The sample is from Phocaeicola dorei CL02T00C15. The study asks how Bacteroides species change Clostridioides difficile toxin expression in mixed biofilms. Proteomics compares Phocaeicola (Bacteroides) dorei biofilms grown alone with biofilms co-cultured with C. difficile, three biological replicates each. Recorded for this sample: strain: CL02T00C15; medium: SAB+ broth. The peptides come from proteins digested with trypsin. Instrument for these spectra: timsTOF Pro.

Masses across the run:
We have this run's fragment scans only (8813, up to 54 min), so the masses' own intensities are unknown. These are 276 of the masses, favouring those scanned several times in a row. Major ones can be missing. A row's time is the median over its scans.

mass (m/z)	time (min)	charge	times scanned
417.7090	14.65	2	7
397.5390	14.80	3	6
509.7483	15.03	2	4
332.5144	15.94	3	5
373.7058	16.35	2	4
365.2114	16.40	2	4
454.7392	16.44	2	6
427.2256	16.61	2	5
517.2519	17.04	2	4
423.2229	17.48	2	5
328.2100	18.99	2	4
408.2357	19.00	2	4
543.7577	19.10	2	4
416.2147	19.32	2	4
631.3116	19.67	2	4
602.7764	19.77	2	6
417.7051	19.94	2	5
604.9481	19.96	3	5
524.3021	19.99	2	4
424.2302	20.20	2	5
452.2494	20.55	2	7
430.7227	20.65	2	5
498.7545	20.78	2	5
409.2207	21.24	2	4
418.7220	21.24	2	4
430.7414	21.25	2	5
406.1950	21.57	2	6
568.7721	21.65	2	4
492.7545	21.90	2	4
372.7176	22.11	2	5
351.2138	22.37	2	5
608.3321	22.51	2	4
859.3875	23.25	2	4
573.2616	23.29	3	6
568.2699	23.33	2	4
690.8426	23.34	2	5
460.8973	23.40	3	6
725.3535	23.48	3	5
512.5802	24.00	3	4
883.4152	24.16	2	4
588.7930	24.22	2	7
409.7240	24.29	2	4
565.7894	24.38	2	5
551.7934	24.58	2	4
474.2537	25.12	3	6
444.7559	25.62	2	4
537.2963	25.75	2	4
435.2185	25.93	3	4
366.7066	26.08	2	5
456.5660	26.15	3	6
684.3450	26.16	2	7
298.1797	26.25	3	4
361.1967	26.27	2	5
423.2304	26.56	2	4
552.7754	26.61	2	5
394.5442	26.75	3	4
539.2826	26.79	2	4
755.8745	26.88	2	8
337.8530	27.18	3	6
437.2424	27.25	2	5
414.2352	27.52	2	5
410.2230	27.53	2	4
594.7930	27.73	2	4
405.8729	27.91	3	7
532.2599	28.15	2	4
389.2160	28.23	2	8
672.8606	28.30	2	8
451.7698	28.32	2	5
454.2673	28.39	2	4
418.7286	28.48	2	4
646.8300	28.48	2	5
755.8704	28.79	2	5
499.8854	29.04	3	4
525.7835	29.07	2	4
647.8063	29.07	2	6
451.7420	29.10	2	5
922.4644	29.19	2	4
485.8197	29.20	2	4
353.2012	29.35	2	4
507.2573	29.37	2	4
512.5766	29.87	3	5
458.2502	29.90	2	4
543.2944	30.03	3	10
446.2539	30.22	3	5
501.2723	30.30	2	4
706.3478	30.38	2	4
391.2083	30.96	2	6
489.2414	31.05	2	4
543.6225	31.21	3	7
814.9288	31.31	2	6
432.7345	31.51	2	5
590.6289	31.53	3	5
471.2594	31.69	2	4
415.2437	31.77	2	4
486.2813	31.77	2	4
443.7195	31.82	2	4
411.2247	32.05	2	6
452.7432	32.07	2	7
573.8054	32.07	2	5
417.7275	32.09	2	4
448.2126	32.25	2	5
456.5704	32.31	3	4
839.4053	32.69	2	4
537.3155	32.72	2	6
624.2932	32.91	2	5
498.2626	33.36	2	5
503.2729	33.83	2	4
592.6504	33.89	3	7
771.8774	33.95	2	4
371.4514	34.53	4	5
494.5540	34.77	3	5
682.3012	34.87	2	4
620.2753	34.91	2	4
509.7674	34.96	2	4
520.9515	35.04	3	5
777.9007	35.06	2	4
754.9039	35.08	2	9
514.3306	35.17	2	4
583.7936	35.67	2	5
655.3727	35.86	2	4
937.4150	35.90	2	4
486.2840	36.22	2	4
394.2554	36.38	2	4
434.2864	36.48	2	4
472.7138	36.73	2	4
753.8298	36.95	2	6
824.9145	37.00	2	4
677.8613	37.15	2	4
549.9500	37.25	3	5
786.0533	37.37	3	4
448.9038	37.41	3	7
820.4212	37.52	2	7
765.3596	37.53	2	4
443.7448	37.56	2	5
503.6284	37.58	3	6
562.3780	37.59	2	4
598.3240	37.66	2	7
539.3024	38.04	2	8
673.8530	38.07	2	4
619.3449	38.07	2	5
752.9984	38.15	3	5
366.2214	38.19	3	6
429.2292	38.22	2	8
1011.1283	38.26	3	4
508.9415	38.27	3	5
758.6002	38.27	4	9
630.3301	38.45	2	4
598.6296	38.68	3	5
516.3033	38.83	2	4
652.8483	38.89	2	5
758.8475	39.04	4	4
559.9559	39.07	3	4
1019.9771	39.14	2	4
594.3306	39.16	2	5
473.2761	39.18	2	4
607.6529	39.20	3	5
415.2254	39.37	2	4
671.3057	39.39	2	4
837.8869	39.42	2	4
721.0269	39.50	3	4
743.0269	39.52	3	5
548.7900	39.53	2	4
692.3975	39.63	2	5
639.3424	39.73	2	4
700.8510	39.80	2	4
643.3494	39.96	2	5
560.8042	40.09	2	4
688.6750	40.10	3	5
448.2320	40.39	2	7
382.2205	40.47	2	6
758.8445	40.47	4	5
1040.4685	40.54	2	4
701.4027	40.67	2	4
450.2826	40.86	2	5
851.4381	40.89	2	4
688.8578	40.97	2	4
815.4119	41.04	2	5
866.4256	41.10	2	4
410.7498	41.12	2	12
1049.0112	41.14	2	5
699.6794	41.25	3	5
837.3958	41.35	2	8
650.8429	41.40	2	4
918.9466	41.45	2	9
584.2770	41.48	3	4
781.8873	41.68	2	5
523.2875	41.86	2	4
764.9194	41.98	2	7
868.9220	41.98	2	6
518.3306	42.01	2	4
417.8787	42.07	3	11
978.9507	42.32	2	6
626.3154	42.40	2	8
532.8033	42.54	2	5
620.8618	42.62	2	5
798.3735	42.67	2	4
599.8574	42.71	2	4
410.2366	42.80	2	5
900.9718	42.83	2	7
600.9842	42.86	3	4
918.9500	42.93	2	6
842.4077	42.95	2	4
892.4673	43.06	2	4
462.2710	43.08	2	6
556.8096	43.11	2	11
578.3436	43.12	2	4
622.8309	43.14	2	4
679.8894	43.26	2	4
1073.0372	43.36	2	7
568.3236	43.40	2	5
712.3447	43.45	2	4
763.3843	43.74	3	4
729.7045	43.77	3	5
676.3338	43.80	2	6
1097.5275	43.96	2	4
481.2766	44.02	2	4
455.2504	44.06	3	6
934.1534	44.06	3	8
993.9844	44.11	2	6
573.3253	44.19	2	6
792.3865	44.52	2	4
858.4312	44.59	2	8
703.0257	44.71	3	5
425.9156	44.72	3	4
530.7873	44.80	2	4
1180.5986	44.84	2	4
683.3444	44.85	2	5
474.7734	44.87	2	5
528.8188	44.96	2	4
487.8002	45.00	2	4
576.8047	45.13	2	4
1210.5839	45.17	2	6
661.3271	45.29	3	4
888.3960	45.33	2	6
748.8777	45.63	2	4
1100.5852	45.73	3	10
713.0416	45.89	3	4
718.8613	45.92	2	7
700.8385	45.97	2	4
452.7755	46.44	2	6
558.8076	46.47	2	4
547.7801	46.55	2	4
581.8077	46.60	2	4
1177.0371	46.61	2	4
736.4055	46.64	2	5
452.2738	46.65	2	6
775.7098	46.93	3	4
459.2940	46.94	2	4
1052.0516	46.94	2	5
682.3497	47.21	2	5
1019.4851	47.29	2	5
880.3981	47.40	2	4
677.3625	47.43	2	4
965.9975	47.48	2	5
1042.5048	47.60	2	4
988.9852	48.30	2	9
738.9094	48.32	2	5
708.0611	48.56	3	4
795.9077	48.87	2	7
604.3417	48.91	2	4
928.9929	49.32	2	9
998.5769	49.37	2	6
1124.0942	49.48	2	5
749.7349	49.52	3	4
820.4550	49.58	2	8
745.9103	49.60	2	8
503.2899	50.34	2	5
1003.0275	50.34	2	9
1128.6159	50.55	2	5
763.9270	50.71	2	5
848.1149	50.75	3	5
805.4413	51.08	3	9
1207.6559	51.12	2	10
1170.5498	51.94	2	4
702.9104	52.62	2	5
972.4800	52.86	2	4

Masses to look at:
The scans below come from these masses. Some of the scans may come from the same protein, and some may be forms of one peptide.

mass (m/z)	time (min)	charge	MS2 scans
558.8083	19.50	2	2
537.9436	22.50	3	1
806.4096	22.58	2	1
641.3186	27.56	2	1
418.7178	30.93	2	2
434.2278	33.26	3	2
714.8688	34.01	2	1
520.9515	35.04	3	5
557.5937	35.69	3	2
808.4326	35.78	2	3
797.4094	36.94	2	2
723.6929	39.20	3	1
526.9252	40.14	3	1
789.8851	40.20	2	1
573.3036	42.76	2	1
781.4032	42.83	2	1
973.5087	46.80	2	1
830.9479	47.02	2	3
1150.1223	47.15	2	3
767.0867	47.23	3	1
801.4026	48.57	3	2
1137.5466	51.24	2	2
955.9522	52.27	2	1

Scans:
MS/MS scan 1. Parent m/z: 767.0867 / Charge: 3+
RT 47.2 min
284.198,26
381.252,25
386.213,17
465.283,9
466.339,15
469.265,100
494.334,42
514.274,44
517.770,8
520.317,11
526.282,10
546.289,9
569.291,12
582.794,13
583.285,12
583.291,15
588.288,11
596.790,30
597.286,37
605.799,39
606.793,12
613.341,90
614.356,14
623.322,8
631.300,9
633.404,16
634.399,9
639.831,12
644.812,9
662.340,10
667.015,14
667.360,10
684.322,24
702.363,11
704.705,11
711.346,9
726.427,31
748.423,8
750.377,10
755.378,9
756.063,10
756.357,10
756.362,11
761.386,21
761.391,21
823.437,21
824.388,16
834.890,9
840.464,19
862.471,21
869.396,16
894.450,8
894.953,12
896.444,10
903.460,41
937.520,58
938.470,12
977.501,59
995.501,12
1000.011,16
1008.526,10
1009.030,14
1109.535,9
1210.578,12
Peak identities: 386.213 y3 | 514.274 y4 | 613.341 y5 | 726.427 y6 | 840.464 y7 | 937.520 y8 | 469.265 y8++ | 526.282 y9++ | 903.460 y16++ | 1008.526 y18++ | 284.198 b3 | 381.252 b4 | 494.334 b5 | 823.437 y7-NH3 | 517.770 y9-NH3++ | 894.450 y16-H2O++ | 894.953 y16-NH3++ | 1000.011 y18-NH3++ | 466.339 a5 | 569.291 internal PQTEI | 684.322 internal PQTEID | 1009.030 y18++ iso1
Potential peptides: {"VALPIPQTEIDANPNIVQNPR": "confident"}

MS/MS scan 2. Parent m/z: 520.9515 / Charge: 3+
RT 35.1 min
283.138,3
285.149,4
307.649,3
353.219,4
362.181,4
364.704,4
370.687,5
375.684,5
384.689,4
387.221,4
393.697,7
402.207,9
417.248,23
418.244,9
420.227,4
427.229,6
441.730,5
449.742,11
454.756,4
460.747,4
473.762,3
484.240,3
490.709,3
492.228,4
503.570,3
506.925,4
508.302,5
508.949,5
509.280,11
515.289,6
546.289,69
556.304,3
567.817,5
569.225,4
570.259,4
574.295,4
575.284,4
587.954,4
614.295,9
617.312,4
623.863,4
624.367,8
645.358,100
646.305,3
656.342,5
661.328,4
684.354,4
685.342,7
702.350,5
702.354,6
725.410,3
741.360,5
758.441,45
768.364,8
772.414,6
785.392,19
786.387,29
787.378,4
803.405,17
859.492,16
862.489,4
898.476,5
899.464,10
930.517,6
Peak identities: 417.248 y3 | 546.289 y4 | 645.358 y5 | 758.441 y6 | 859.492 y7 | 930.517 y8 | 420.227 b3 | 702.354 b6 | 803.405 b7 | 402.207 b7++ | 614.295 b5-NH3 | 307.649 b5-NH3++ | 684.354 b6-H2O | 685.342 b6-NH3 | 785.392 b7-H2O | 786.387 b7-NH3 | 393.697 b7-NH3++ | 898.476 b8-H2O | 899.464 b8-NH3 | 449.742 b8-H2O++ | 283.138 internal PNA
Potential peptides: {"QKYPNATIVEIER": "confident"}

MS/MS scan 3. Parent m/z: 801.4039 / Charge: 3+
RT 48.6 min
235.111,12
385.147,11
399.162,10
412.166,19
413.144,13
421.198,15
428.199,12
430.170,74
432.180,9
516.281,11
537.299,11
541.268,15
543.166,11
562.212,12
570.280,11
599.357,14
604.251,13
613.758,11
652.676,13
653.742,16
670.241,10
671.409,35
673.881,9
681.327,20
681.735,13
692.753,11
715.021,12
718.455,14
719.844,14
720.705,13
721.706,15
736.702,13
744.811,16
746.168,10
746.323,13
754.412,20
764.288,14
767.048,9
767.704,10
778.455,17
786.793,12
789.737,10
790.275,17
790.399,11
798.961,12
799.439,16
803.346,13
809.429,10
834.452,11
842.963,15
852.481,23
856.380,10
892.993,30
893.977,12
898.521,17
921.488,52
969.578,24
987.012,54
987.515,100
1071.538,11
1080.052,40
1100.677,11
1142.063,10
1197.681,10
Peak identities: 671.409 y6 | 898.521 y8 | 969.578 y9 | 892.993 y16++ | 921.488 y17++ | 987.012 y18++ | 1080.052 y19++ | 430.170 b3 | 1071.538 y19-NH3++ | 412.166 b3-H2O | 413.144 b3-NH3 | 987.515 y18++ iso1
Potential peptides: {"NEWMGTSWDVQVANLPEAVKK": "fairly confident"}

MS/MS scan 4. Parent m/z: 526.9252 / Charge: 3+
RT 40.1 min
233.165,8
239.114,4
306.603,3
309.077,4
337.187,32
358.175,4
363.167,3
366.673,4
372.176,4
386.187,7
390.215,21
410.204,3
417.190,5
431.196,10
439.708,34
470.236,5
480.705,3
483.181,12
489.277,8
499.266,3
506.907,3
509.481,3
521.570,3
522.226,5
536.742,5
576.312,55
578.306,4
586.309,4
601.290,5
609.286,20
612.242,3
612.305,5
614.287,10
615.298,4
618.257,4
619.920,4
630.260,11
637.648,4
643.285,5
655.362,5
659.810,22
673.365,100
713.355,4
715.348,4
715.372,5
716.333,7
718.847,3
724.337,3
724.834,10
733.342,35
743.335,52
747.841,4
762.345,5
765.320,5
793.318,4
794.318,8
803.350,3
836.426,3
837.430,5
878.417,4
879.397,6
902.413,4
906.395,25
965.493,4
Peak identities: 390.215 y3 | 489.277 y4 | 576.312 y5 | 673.365 y6 | 337.187 y6++ | 836.426 y7 | 609.286 y10++ | 659.810 y11++ | 733.342 y12++ | 499.266 b4 | 614.287 b5 | 743.335 b6 | 372.176 b6++ | 906.395 b7 | 655.362 y6-H2O | 410.204 y7-NH3++ | 724.337 y12-H2O++ | 724.834 y12-NH3++ | 363.167 b6-H2O++ | 536.742 b9-H2O++ | 233.165 a2 | 239.114 internal TH | 470.236 internal PSVW | 483.181 internal THDE
Potential peptides: {"LFTHDEYPSVWGK": "confident"}

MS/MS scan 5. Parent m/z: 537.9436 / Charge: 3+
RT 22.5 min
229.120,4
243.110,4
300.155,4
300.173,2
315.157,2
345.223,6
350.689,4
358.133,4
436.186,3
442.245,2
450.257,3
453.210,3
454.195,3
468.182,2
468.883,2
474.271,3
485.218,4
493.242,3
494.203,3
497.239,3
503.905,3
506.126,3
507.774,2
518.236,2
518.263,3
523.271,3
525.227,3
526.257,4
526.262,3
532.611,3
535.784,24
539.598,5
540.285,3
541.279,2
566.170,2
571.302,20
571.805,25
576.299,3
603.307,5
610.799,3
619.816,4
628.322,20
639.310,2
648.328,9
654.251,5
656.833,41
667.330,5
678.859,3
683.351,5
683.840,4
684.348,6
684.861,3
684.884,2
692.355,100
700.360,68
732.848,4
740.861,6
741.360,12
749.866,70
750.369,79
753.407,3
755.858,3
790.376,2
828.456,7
Peak identities: 345.223 y3 | 474.271 y4 | 603.307 y5 | 700.360 y6 | 350.689 y6++ | 828.456 y7 | 450.257 y8++ | 535.784 y10++ | 571.302 y11++ | 628.322 y12++ | 656.833 y13++ | 692.355 y14++ | 749.866 y15++ | 229.120 b2 | 300.155 b3 | 683.840 b14++ | 619.816 y12-NH3++ | 648.328 y13-NH3++ | 683.351 y14-H2O++ | 740.861 y15-H2O++ | 741.360 y15-NH3++ | 453.210 b5-H2O | 454.195 b5-NH3 | 525.227 b6-NH3 | 243.110 internal AGN | 358.133 internal DAGN | 571.805 y11++ iso1 | 684.348 b14++ iso1 | 750.369 y15++ iso1
Potential peptides: {"LDAGNAGNAKPEEVAR": "confident"}

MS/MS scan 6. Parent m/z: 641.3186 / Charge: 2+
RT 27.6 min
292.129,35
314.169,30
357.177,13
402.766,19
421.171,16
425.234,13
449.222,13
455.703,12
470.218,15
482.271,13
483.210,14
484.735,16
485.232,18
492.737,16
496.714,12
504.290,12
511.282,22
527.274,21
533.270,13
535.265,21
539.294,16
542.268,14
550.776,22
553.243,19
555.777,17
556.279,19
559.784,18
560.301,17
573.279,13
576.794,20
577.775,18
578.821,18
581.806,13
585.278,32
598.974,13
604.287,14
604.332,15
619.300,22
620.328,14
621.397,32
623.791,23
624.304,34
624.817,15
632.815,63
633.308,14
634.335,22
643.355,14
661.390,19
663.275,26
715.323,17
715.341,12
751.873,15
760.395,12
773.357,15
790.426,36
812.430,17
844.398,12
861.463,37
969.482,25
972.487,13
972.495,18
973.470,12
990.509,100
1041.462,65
Peak identities: 661.390 y6 | 790.426 y7 | 861.463 y8 | 990.509 y9 | 559.784 y10++ | 292.129 b2 | 421.171 b3 | 972.495 y9-H2O | 973.470 y9-NH3 | 550.776 y10-H2O++ | 632.815 precursor-NH3++
Potential peptides: {"YQEAENTVSLK": "confident"}

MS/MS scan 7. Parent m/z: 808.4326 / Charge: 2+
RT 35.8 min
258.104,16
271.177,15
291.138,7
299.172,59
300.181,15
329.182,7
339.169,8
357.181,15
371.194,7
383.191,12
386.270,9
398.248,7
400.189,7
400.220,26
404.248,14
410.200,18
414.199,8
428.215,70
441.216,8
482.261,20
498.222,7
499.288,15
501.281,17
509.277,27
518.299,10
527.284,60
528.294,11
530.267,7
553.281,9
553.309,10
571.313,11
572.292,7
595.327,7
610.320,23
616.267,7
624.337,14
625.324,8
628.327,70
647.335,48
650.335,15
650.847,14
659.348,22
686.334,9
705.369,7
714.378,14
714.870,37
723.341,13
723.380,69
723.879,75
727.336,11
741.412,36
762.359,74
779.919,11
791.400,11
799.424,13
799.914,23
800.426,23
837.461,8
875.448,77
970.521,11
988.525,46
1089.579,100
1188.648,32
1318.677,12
Peak identities: 404.248 y3 | 518.299 y4 | 647.335 y5 | 762.359 y6 | 875.448 y7 | 988.525 y8 | 1089.579 y9 | 1188.648 y10 | 659.348 y11++ | 723.380 y12++ | 779.919 y13++ | 299.172 b3 | 428.215 b4 | 527.284 b5 | 628.327 b6 | 741.412 b7 | 970.521 y8-H2O | 650.335 y11-H2O++ | 650.847 y11-NH3++ | 714.378 y12-H2O++ | 714.870 y12-NH3++ | 410.200 b4-H2O | 509.277 b5-H2O | 610.320 b6-H2O | 837.461 b8-NH3 | 271.177 a3 | 400.220 a4 | 499.288 a5 | 799.424 precursor-H2O++ | 799.914 precursor-NH3++ | 371.194 internal LQE | 723.879 y12++ iso1
Potential peptides: {"GLQEVTILDENKEK": "confident"}

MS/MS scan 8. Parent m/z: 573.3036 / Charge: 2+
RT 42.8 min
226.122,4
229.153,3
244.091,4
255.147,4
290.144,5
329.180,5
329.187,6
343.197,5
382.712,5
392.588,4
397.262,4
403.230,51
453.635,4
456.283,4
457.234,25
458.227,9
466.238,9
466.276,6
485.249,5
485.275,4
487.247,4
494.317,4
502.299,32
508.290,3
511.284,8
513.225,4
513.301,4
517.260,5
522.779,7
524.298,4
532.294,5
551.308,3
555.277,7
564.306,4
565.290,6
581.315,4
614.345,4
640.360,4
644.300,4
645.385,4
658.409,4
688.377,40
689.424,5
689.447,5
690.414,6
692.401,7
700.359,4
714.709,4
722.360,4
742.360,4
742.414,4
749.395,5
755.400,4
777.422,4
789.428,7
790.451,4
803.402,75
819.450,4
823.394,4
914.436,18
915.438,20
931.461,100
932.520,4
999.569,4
Peak identities: 290.144 y2 | 403.230 y3 | 502.299 y4 | 688.377 y5 | 803.402 y6 | 931.461 y7 | 466.238 y7++ | 522.779 y8++ | 343.197 b3 | 458.227 b4 | 644.300 b5 | 485.275 y4-NH3 | 914.436 y7-NH3 | 457.234 y7-H2O++ | 244.091 internal QD | 915.438 y7-NH3 iso1
Potential peptides: {"TIQDWVIDR": "confident"}

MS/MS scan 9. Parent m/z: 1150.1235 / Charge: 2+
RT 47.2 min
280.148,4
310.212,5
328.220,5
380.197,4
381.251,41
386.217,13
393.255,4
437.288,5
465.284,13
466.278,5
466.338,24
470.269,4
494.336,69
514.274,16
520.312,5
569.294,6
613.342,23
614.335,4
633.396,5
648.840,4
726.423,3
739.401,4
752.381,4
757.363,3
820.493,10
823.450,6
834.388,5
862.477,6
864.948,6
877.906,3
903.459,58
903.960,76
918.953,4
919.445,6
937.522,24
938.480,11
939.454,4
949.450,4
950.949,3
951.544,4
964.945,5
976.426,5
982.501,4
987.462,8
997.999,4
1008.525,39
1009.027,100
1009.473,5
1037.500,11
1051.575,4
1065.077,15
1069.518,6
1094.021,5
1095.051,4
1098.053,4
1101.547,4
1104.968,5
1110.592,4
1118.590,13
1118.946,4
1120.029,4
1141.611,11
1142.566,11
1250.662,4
Same neutral mass as scan 1, in a different charge state and at about the same time. The peaks in common include that scan's b5, y3, y4, y5, y6, y8, y16++ and y18++.
Peak identities: 386.217 y3 | 514.274 y4 | 613.342 y5 | 726.423 y6 | 937.522 y8 | 1051.575 y9 | 903.459 y16++ | 1008.525 y18++ | 1065.077 y19++ | 381.251 b4 | 494.336 b5 | 820.493 b8 | 823.450 y7-NH3 | 466.338 a5 | 1141.611 precursor-NH3++ | 569.294 internal PQTEI | 903.960 y16++ iso1
Potential peptides: {"VALPIPQTEIDANPNIVQNPR": "confident"}

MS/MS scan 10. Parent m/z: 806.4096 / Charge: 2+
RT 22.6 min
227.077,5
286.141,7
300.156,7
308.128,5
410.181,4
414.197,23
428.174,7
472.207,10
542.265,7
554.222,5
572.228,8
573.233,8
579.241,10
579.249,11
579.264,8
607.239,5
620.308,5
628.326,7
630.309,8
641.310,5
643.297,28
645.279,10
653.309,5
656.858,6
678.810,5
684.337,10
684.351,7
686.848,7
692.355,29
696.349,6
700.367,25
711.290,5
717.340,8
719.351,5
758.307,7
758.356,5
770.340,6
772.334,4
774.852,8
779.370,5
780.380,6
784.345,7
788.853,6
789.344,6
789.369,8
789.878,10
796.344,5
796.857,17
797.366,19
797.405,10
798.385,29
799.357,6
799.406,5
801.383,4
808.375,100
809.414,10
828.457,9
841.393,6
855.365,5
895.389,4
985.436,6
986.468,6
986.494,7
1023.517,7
The same neutral mass as scan 5, at another charge and at about the same time. The peaks in common include scan 5's b3, y6, y7, y12++ and y14++.
Peak identities: 700.367 y6 | 828.457 y7 | 628.326 y12++ | 692.355 y14++ | 300.156 b3 | 542.265 b6 | 784.345 b9 | 719.351 b15++ | 797.405 precursor-H2O++
Potential peptides: {"LDAGNAGNAKPEEVAR": "fairly confident"}

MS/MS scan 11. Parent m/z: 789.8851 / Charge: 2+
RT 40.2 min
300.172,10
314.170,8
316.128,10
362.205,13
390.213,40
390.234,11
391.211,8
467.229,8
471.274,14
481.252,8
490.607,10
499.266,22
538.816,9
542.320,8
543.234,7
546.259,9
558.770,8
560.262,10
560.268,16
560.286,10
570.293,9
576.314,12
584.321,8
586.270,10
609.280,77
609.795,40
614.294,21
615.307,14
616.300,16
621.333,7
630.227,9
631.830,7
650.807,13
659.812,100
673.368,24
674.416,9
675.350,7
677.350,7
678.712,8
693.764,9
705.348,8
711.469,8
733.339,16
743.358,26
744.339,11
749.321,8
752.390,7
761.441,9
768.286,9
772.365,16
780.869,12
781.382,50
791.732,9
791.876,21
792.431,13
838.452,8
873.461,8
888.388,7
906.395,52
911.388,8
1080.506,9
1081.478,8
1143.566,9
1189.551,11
The same neutral mass as scan 4, in a different charge state and at about the same time. Shared peaks include scan 4's b5, b7, y3, y5, y6, y10++, y11++ and y12++.
Peak identities: 390.213 y3 | 576.314 y5 | 673.368 y6 | 1080.506 y9 | 609.280 y10++ | 659.812 y11++ | 733.339 y12++ | 362.205 b3 | 499.266 b4 | 614.294 b5 | 906.395 b7 | 1189.551 b10 | 471.274 y4-H2O | 650.807 y11-H2O++ | 481.252 b4-H2O | 888.388 b7-H2O | 586.270 b10-H2O++ | 780.869 precursor-H2O++
Potential peptides: {"LFTHDEYPSVWGK": "confident"}

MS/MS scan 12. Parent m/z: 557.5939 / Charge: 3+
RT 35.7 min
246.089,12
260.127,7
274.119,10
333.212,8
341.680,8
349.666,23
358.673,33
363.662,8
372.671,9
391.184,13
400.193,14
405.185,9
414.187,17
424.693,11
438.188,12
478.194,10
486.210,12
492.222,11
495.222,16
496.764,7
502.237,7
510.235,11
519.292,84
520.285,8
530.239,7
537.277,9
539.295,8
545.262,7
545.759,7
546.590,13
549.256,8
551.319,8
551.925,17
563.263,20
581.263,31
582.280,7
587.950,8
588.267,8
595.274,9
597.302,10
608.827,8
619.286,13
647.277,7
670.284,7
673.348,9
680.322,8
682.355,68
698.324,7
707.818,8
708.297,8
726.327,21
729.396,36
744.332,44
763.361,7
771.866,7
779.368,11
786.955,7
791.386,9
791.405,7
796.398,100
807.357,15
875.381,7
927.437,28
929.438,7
Peak identities: 333.212 y3 | 519.292 y4 | 682.355 y5 | 341.680 y5++ | 796.398 y6 | 927.437 y7 | 545.759 y8++ | 510.235 b4 | 581.263 b5 | 744.332 b6 | 372.671 b6++ | 875.381 b7 | 438.188 b7++ | 779.368 y6-NH3 | 492.222 b4-H2O | 563.263 b5-H2O | 726.327 b6-H2O | 363.662 b6-H2O++ | 486.210 b8-H2O++ | 551.925 precursor-NH3+++ | 246.089 internal MN | 274.119 internal WS
Potential peptides: {"EKHDAYMNYWSVK": "confident"}

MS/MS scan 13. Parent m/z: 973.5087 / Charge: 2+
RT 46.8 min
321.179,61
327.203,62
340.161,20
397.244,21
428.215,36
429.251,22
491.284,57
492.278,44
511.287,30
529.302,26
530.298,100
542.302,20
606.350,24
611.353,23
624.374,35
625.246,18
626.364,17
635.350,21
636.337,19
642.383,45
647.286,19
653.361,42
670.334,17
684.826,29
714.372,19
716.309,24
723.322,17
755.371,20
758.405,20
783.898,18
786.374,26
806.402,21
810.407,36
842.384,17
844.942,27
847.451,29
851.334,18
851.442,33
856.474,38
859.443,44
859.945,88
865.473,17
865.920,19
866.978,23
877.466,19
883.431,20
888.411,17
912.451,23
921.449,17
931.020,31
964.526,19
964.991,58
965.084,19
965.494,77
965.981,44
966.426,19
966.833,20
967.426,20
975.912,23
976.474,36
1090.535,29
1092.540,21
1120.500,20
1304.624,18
Peak identities: 321.179 y3 | 491.284 y5 | 847.451 y8 | 1090.535 y10 | 1304.624 y12 | 810.407 y15++ | 859.945 y16++ | 327.203 b3 | 529.302 b5 | 642.383 b6 | 856.474 b8 | 851.442 y16-NH3++ | 511.287 b5-H2O | 624.374 b6-H2O | 964.991 precursor-NH3++ | 965.494 precursor-NH3++ iso1
Potential peptides: {"NLVTTLDVDQNELGISSK": "fairly confident"}

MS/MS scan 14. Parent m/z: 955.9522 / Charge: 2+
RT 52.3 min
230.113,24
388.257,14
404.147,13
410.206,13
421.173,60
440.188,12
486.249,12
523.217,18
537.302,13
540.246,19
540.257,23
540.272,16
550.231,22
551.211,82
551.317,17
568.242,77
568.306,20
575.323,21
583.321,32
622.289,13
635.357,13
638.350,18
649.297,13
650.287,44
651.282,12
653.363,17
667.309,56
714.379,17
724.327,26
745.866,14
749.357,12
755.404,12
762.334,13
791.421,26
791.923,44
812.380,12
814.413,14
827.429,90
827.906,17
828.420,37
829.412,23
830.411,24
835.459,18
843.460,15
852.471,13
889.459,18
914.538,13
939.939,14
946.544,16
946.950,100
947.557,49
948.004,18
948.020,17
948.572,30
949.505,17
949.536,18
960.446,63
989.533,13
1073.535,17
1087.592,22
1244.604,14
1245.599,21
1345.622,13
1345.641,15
Peak identities: 388.257 y3 | 551.317 y4 | 714.379 y5 | 829.412 y6 | 960.446 y7 | 1073.535 y8 | 1244.604 y10 | 745.866 y12++ | 421.173 b3 | 568.242 b4 | 667.309 b5 | 724.327 b6 | 812.380 y6-NH3 | 404.147 b3-NH3 | 550.231 b4-H2O | 551.211 b4-NH3 | 649.297 b5-H2O | 650.287 b5-NH3 | 230.113 a2 | 540.246 a4 | 946.950 precursor-H2O++ | 410.206 internal YFV | 830.411 y6 iso1 | 1245.599 y10 iso1
Potential peptides: {"QEYFVGNIMDYYIQK": "confident"}

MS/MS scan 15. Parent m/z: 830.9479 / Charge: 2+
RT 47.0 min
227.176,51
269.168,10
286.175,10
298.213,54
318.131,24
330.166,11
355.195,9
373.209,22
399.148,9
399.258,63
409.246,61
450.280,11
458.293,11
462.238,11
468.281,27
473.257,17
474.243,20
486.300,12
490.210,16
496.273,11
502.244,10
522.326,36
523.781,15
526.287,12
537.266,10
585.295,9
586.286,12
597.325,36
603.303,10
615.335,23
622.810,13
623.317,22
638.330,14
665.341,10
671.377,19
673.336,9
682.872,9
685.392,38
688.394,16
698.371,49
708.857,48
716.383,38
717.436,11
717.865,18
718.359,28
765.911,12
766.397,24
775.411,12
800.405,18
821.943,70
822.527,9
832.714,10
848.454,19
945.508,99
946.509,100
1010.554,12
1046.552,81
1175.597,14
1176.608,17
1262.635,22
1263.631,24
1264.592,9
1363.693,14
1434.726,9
Peak identities: 409.246 y3 | 522.326 y4 | 685.392 y5 | 848.454 y6 | 945.508 y7 | 473.257 y7++ | 1046.552 y8 | 523.781 y8++ | 1175.597 y9 | 1262.635 y10 | 1363.693 y11 | 1434.726 y12 | 717.865 y12++ | 227.176 b2 | 298.213 b3 | 399.258 b4 | 486.300 b5 | 615.335 b6 | 716.383 b7 | 622.810 y10-H2O++ | 673.336 y11-H2O++ | 708.857 y12-H2O++ | 468.281 b5-H2O | 597.325 b6-H2O | 698.371 b7-H2O | 821.943 precursor-H2O++ | 286.175 internal LAT | 318.131 internal TSE | 373.209 internal LATS | 946.509 y7 iso1 | 1176.608 y9 iso1 | 1263.631 y10 iso1
Potential peptides: {"LLATSETPYYLYVK": "confident"}

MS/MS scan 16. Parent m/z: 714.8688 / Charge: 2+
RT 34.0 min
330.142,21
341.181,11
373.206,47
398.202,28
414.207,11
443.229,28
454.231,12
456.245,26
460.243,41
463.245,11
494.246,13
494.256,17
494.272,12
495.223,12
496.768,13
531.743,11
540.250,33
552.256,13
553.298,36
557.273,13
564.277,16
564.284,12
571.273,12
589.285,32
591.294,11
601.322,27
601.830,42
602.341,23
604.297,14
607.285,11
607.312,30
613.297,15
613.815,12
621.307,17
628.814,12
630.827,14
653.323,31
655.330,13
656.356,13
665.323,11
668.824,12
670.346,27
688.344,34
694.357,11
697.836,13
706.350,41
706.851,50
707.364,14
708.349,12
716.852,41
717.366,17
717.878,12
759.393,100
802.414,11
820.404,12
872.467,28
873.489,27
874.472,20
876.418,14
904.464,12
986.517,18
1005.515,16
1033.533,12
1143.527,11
Peak identities: 373.206 y3 | 460.243 y4 | 589.285 y5 | 688.344 y6 | 759.393 y7 | 872.467 y8 | 986.517 y9 | 330.142 b4 | 443.229 b5 | 557.273 b6 | 670.346 b7 | 571.273 y5-H2O | 540.250 b6-NH3 | 653.323 b7-NH3 | 706.350 precursor-NH3++ | 706.851 precursor-NH3++ iso1
Potential peptides: {"GSANLNIAVESPEK": "confident"}

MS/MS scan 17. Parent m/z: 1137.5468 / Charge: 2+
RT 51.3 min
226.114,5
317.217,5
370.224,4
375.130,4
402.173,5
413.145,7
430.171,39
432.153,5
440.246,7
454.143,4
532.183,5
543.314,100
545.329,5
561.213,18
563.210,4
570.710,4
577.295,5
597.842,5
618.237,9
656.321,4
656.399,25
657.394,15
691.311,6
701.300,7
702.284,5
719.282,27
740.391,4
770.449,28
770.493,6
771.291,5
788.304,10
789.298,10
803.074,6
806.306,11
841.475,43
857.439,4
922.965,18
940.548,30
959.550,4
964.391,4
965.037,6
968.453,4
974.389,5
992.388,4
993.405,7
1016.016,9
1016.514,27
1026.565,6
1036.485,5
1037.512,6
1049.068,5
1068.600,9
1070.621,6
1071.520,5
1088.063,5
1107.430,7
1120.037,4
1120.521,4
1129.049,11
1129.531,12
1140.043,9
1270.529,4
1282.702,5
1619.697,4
Against scan 3, this peptide measures about 128.11 Da lighter. Shared peaks include scan 3's b3. Moved by the same mass, divided by the ion's charge: that scan's y9 to 841.475 (y8 here), y17++ to 857.439 (y16++ here), y18++ to 922.965 (y17++ here), y19++ to 1016.016 (y18++ here).
Peak identities: 317.217 y3 | 543.314 y5 | 656.399 y6 | 770.449 y7 | 841.475 y8 | 940.548 y9 | 1068.600 y10 | 1282.702 y12 | 857.439 y16++ | 922.965 y17++ | 1016.016 y18++ | 430.171 b3 | 561.213 b4 | 618.237 b5 | 719.282 b6 | 806.306 b7 | 992.388 b8 | 1107.430 b9 | 1071.520 y19-H2O++ | 413.145 b3-NH3 | 788.304 b7-H2O | 789.298 b7-NH3 | 974.389 b8-H2O | 402.173 a3 | 1129.049 precursor-NH3++
Potential peptides: {"NEWMGTSWDVQVANLPEAVK": "confident"}

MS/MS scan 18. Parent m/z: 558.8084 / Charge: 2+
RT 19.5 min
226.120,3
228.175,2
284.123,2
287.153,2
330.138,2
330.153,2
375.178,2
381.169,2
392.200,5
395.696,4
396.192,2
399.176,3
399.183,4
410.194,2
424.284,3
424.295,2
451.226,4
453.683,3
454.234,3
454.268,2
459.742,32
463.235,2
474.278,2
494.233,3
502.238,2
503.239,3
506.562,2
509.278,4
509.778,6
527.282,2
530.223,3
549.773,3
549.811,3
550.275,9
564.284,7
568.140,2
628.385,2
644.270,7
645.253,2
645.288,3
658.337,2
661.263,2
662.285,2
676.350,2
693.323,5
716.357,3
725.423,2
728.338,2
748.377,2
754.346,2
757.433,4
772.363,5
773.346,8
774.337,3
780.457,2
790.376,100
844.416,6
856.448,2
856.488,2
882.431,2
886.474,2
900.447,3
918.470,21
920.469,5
Peak identities: 392.200 y3 | 463.235 y4 | 564.284 y5 | 693.323 y6 | 790.376 y7 | 395.696 y7++ | 918.470 y8 | 459.742 y8++ | 509.278 y9++ | 424.295 b4 | 725.423 b7 | 856.448 b8 | 375.178 y3-NH3 | 772.363 y7-H2O | 773.346 y7-NH3 | 900.447 y8-H2O | 451.226 y8-NH3++ | 549.811 precursor-H2O++ | 454.268 internal VKPE | 644.270 internal PETAMN
Potential peptides: {"VVKPETAMNK": "confident"}

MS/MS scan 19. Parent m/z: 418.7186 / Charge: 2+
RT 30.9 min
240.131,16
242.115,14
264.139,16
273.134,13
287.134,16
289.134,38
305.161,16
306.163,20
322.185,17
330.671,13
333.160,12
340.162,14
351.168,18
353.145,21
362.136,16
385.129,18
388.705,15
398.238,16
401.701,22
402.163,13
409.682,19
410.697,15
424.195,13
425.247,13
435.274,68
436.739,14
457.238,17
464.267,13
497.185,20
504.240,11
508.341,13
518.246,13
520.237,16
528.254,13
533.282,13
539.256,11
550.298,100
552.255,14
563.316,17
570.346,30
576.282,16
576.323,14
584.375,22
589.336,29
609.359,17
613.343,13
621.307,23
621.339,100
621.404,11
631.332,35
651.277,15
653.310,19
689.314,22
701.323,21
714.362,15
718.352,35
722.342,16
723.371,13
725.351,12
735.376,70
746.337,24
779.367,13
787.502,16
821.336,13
Peak identities: 322.185 y2 | 435.274 y3 | 550.298 y4 | 621.339 y5 | 735.376 y6 | 287.134 b3 | 402.163 b4 | 305.161 y2-NH3 | 533.282 y4-NH3 | 718.352 y6-NH3 | 385.129 b4-NH3
Potential peptides: {"TNADLFR": "confident"}

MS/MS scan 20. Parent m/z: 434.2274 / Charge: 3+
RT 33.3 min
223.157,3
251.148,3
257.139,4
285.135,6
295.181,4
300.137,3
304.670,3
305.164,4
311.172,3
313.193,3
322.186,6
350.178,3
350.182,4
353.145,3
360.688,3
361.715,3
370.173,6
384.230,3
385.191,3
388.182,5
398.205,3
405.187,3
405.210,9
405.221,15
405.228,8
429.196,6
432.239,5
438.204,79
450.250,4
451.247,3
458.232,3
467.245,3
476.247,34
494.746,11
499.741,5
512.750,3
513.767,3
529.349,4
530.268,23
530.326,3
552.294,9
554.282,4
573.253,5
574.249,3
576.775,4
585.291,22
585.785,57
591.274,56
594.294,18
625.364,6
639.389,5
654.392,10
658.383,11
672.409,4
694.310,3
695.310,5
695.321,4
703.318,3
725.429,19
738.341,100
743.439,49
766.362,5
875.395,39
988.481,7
Peak identities: 405.210 y3 | 476.247 y4 | 591.274 y5 | 738.341 y6 | 875.395 y7 | 438.204 y7++ | 988.481 y8 | 494.746 y8++ | 530.268 y9++ | 594.294 y10++ | 388.182 y3-NH3 | 458.232 y4-H2O | 574.249 y5-NH3 | 429.196 y7-H2O++ | 585.291 y10-H2O++ | 585.785 y10-NH3++ | 295.181 b3-H2O | 257.139 internal HF-CO | 285.135 internal HF | 322.186 internal AIH | 450.250 internal QAIH
Potential peptides: {"IQAIHFDATER": "confident"}

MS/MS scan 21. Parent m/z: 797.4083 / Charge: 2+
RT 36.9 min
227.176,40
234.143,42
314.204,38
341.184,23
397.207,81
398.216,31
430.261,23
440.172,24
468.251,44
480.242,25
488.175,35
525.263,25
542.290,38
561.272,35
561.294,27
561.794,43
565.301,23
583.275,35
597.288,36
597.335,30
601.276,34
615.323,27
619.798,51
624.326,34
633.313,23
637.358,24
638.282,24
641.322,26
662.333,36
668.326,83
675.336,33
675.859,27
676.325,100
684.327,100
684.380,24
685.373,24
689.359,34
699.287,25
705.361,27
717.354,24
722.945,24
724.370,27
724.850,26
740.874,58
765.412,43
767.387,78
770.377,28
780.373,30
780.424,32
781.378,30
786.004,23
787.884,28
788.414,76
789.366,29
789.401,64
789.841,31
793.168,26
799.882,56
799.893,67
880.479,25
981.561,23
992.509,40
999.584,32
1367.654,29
Peak identities: 234.143 y2 | 397.207 y3 | 468.251 y4 | 597.288 y5 | 668.326 y6 | 767.387 y7 | 880.479 y8 | 1367.654 y13 | 684.327 y13++ | 740.874 y14++ | 227.176 b2 | 314.204 b3 | 542.290 b5 | 525.263 b5-NH3 | 788.414 precursor-H2O++
Potential peptides: {"IISNNGDLVAEAYSK": "confident"}

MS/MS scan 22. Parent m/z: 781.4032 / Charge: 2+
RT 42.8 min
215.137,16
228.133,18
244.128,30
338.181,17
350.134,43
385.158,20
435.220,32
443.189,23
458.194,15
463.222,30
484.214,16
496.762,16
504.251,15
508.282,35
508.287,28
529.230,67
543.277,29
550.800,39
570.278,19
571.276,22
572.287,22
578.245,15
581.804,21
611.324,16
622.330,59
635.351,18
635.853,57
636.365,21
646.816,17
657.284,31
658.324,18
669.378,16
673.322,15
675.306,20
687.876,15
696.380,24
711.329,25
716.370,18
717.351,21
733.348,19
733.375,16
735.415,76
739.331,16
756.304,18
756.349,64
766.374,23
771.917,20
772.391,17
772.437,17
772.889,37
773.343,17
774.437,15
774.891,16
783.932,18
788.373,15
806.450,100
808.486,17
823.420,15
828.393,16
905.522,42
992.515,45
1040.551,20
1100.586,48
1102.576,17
Peak identities: 338.181 y2 | 508.287 y4 | 622.330 y5 | 735.415 y6 | 806.450 y7 | 905.522 y8 | 228.133 b2 | 458.194 b4 | 529.230 b5 | 657.284 b6 | 756.349 b7 | 739.331 b7-NH3 | 772.391 precursor-H2O++ | 772.889 precursor-NH3++
Potential peptides: {"NIDDAQVALNGIYR": "confident"}

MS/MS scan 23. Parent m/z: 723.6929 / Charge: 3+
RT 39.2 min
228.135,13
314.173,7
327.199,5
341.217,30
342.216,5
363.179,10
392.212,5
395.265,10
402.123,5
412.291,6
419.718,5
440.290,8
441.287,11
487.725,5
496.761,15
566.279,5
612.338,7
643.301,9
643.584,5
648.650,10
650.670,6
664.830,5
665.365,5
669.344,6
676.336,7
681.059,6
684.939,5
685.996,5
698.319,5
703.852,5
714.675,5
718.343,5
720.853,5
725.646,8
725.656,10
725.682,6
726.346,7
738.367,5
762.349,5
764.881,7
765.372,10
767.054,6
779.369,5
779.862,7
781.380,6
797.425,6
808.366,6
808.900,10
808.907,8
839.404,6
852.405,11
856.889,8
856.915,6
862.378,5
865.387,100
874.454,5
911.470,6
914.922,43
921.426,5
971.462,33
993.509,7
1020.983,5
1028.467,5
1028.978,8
Peak identities: 852.405 y8 | 664.830 y12++ | 779.369 y15++ | 865.387 y17++ | 914.922 y18++ | 971.462 y19++ | 1028.467 y20++ | 685.996 y20+++ | 228.135 b2 | 341.217 b3 | 440.290 b4 | 612.338 b6 | 669.344 b7 | 856.889 y17-NH3++ | 412.291 a4 | 1028.978 y20++ iso1
Potential peptides: {"LNLVN(deam)GGGDAYNKGDYADALK": "tentative", "LNLVNGGGDAYN(deam)KGDYADALK": "doubtful"}

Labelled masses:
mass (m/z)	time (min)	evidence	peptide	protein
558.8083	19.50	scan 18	VVKPETAMNK	raiA
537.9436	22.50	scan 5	LDAGNAGNAKPEEVAR	Membrane protein (A0A076IKJ9)
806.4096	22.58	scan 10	LDAGNAGNAKPEEVAR	Membrane protein (A0A076IKJ9)
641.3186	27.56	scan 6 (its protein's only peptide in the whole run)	YQEAENTVSLK	Cell surface protein (A0A858XH96) (rests on one peptide)
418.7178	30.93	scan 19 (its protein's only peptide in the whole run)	TNADLFR	DUF3078 domain-containing protein (A0A076ITM3) (rests on one peptide)
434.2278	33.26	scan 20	IQAIHFDATER	raiA
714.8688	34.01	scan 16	GSANLNIAVESPEK	Minor fimbrium subunit Mfa1 C-terminal domain-containing protein (A0A858XL44)
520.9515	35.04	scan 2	QKYPNATIVEIER	Putative beta-lactamase-inhibitor-like PepSY-like domain-containing protein (A0A4R4GDZ2)
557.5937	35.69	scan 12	EKHDAYMNYWSVK	Membrane protein (A0A076IKJ9)
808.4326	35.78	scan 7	GLQEVTILDENKEK	Putative beta-lactamase-inhibitor-like PepSY-like domain-containing protein (A0A4R4GDZ2)
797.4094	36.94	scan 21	IISNNGDLVAEAYSK	Tetratricopeptide repeat protein (A0A076JAR5)
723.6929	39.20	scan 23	LNLVN(deam)GGGDAYNKGDYADALK (only a guess)	Tetratricopeptide repeat protein (A0A076JAR5), if the peptide is right
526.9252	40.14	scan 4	LFTHDEYPSVWGK	Membrane protein (A0A076IKJ9)
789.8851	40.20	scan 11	LFTHDEYPSVWGK	Membrane protein (A0A076IKJ9)
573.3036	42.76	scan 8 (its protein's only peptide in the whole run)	TIQDWVIDR	Efflux RND transporter permease subunit (A0A4R4GA94) (rests on one peptide)
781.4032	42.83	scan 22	NIDDAQVALNGIYR	Membrane protein (A0A076IKJ9)
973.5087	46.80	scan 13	NLVTTLDVDQNELGISSK	Minor fimbrium subunit Mfa1 C-terminal domain-containing protein (A0A858XL44)
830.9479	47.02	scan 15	LLATSETPYYLYVK	Tetratricopeptide repeat protein (A0A076JAR5)
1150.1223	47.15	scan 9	VALPIPQTEIDANPNIVQNPR	Membrane protein (A0A076IKJ9)
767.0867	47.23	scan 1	VALPIPQTEIDANPNIVQNPR	Membrane protein (A0A076IKJ9)
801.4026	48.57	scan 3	NEWMGTSWDVQVANLPEAVKK	Putative beta-lactamase-inhibitor-like PepSY-like domain-containing protein (A0A4R4GDZ2)
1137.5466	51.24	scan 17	NEWMGTSWDVQVANLPEAVK	Putative beta-lactamase-inhibitor-like PepSY-like domain-containing protein (A0A4R4GDZ2)
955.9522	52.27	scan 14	QEYFVGNIMDYYIQK	Tetratricopeptide repeat protein (A0A076JAR5)

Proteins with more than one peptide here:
- Scans 1, 4, 5, 9, 10, 11, 12 and 22: 5 peptides of Membrane protein (CE91St7_30020, A0A076IKJ9). These scans cover residues 40-53, 125-140, 213-225, 258-270 and 479-499 of its 499 residues.
- Scans 2, 3, 7 and 17: 4 peptides of Putative beta-lactamase-inhibitor-like PepSY-like domain-containing protein (E1I98_17580, A0A4R4GDZ2). These scans cover residues 183-195, 198-211 and 219-239 of its 288 residues.
- Scans 13 and 16: 2 peptides of Minor fimbrium subunit Mfa1 C-terminal domain-containing protein (GKD17_07700, A0A858XL44). These scans cover residues 89-106 and 182-195 of its 514 residues.
- Scans 14, 15 and 21: 3 peptides of Tetratricopeptide repeat protein (CE91St7_37060, A0A076JAR5). These scans cover residues 248-262, 275-288 and 308-322 of its 405 residues. Scan 23 may belong here too.
- Scans 18 and 20: 2 peptides of RNA polymerase subunit sigma-54 (raiA, A0A076IZ70). These scans cover residues 5-15 and 43-52 of its 99 residues.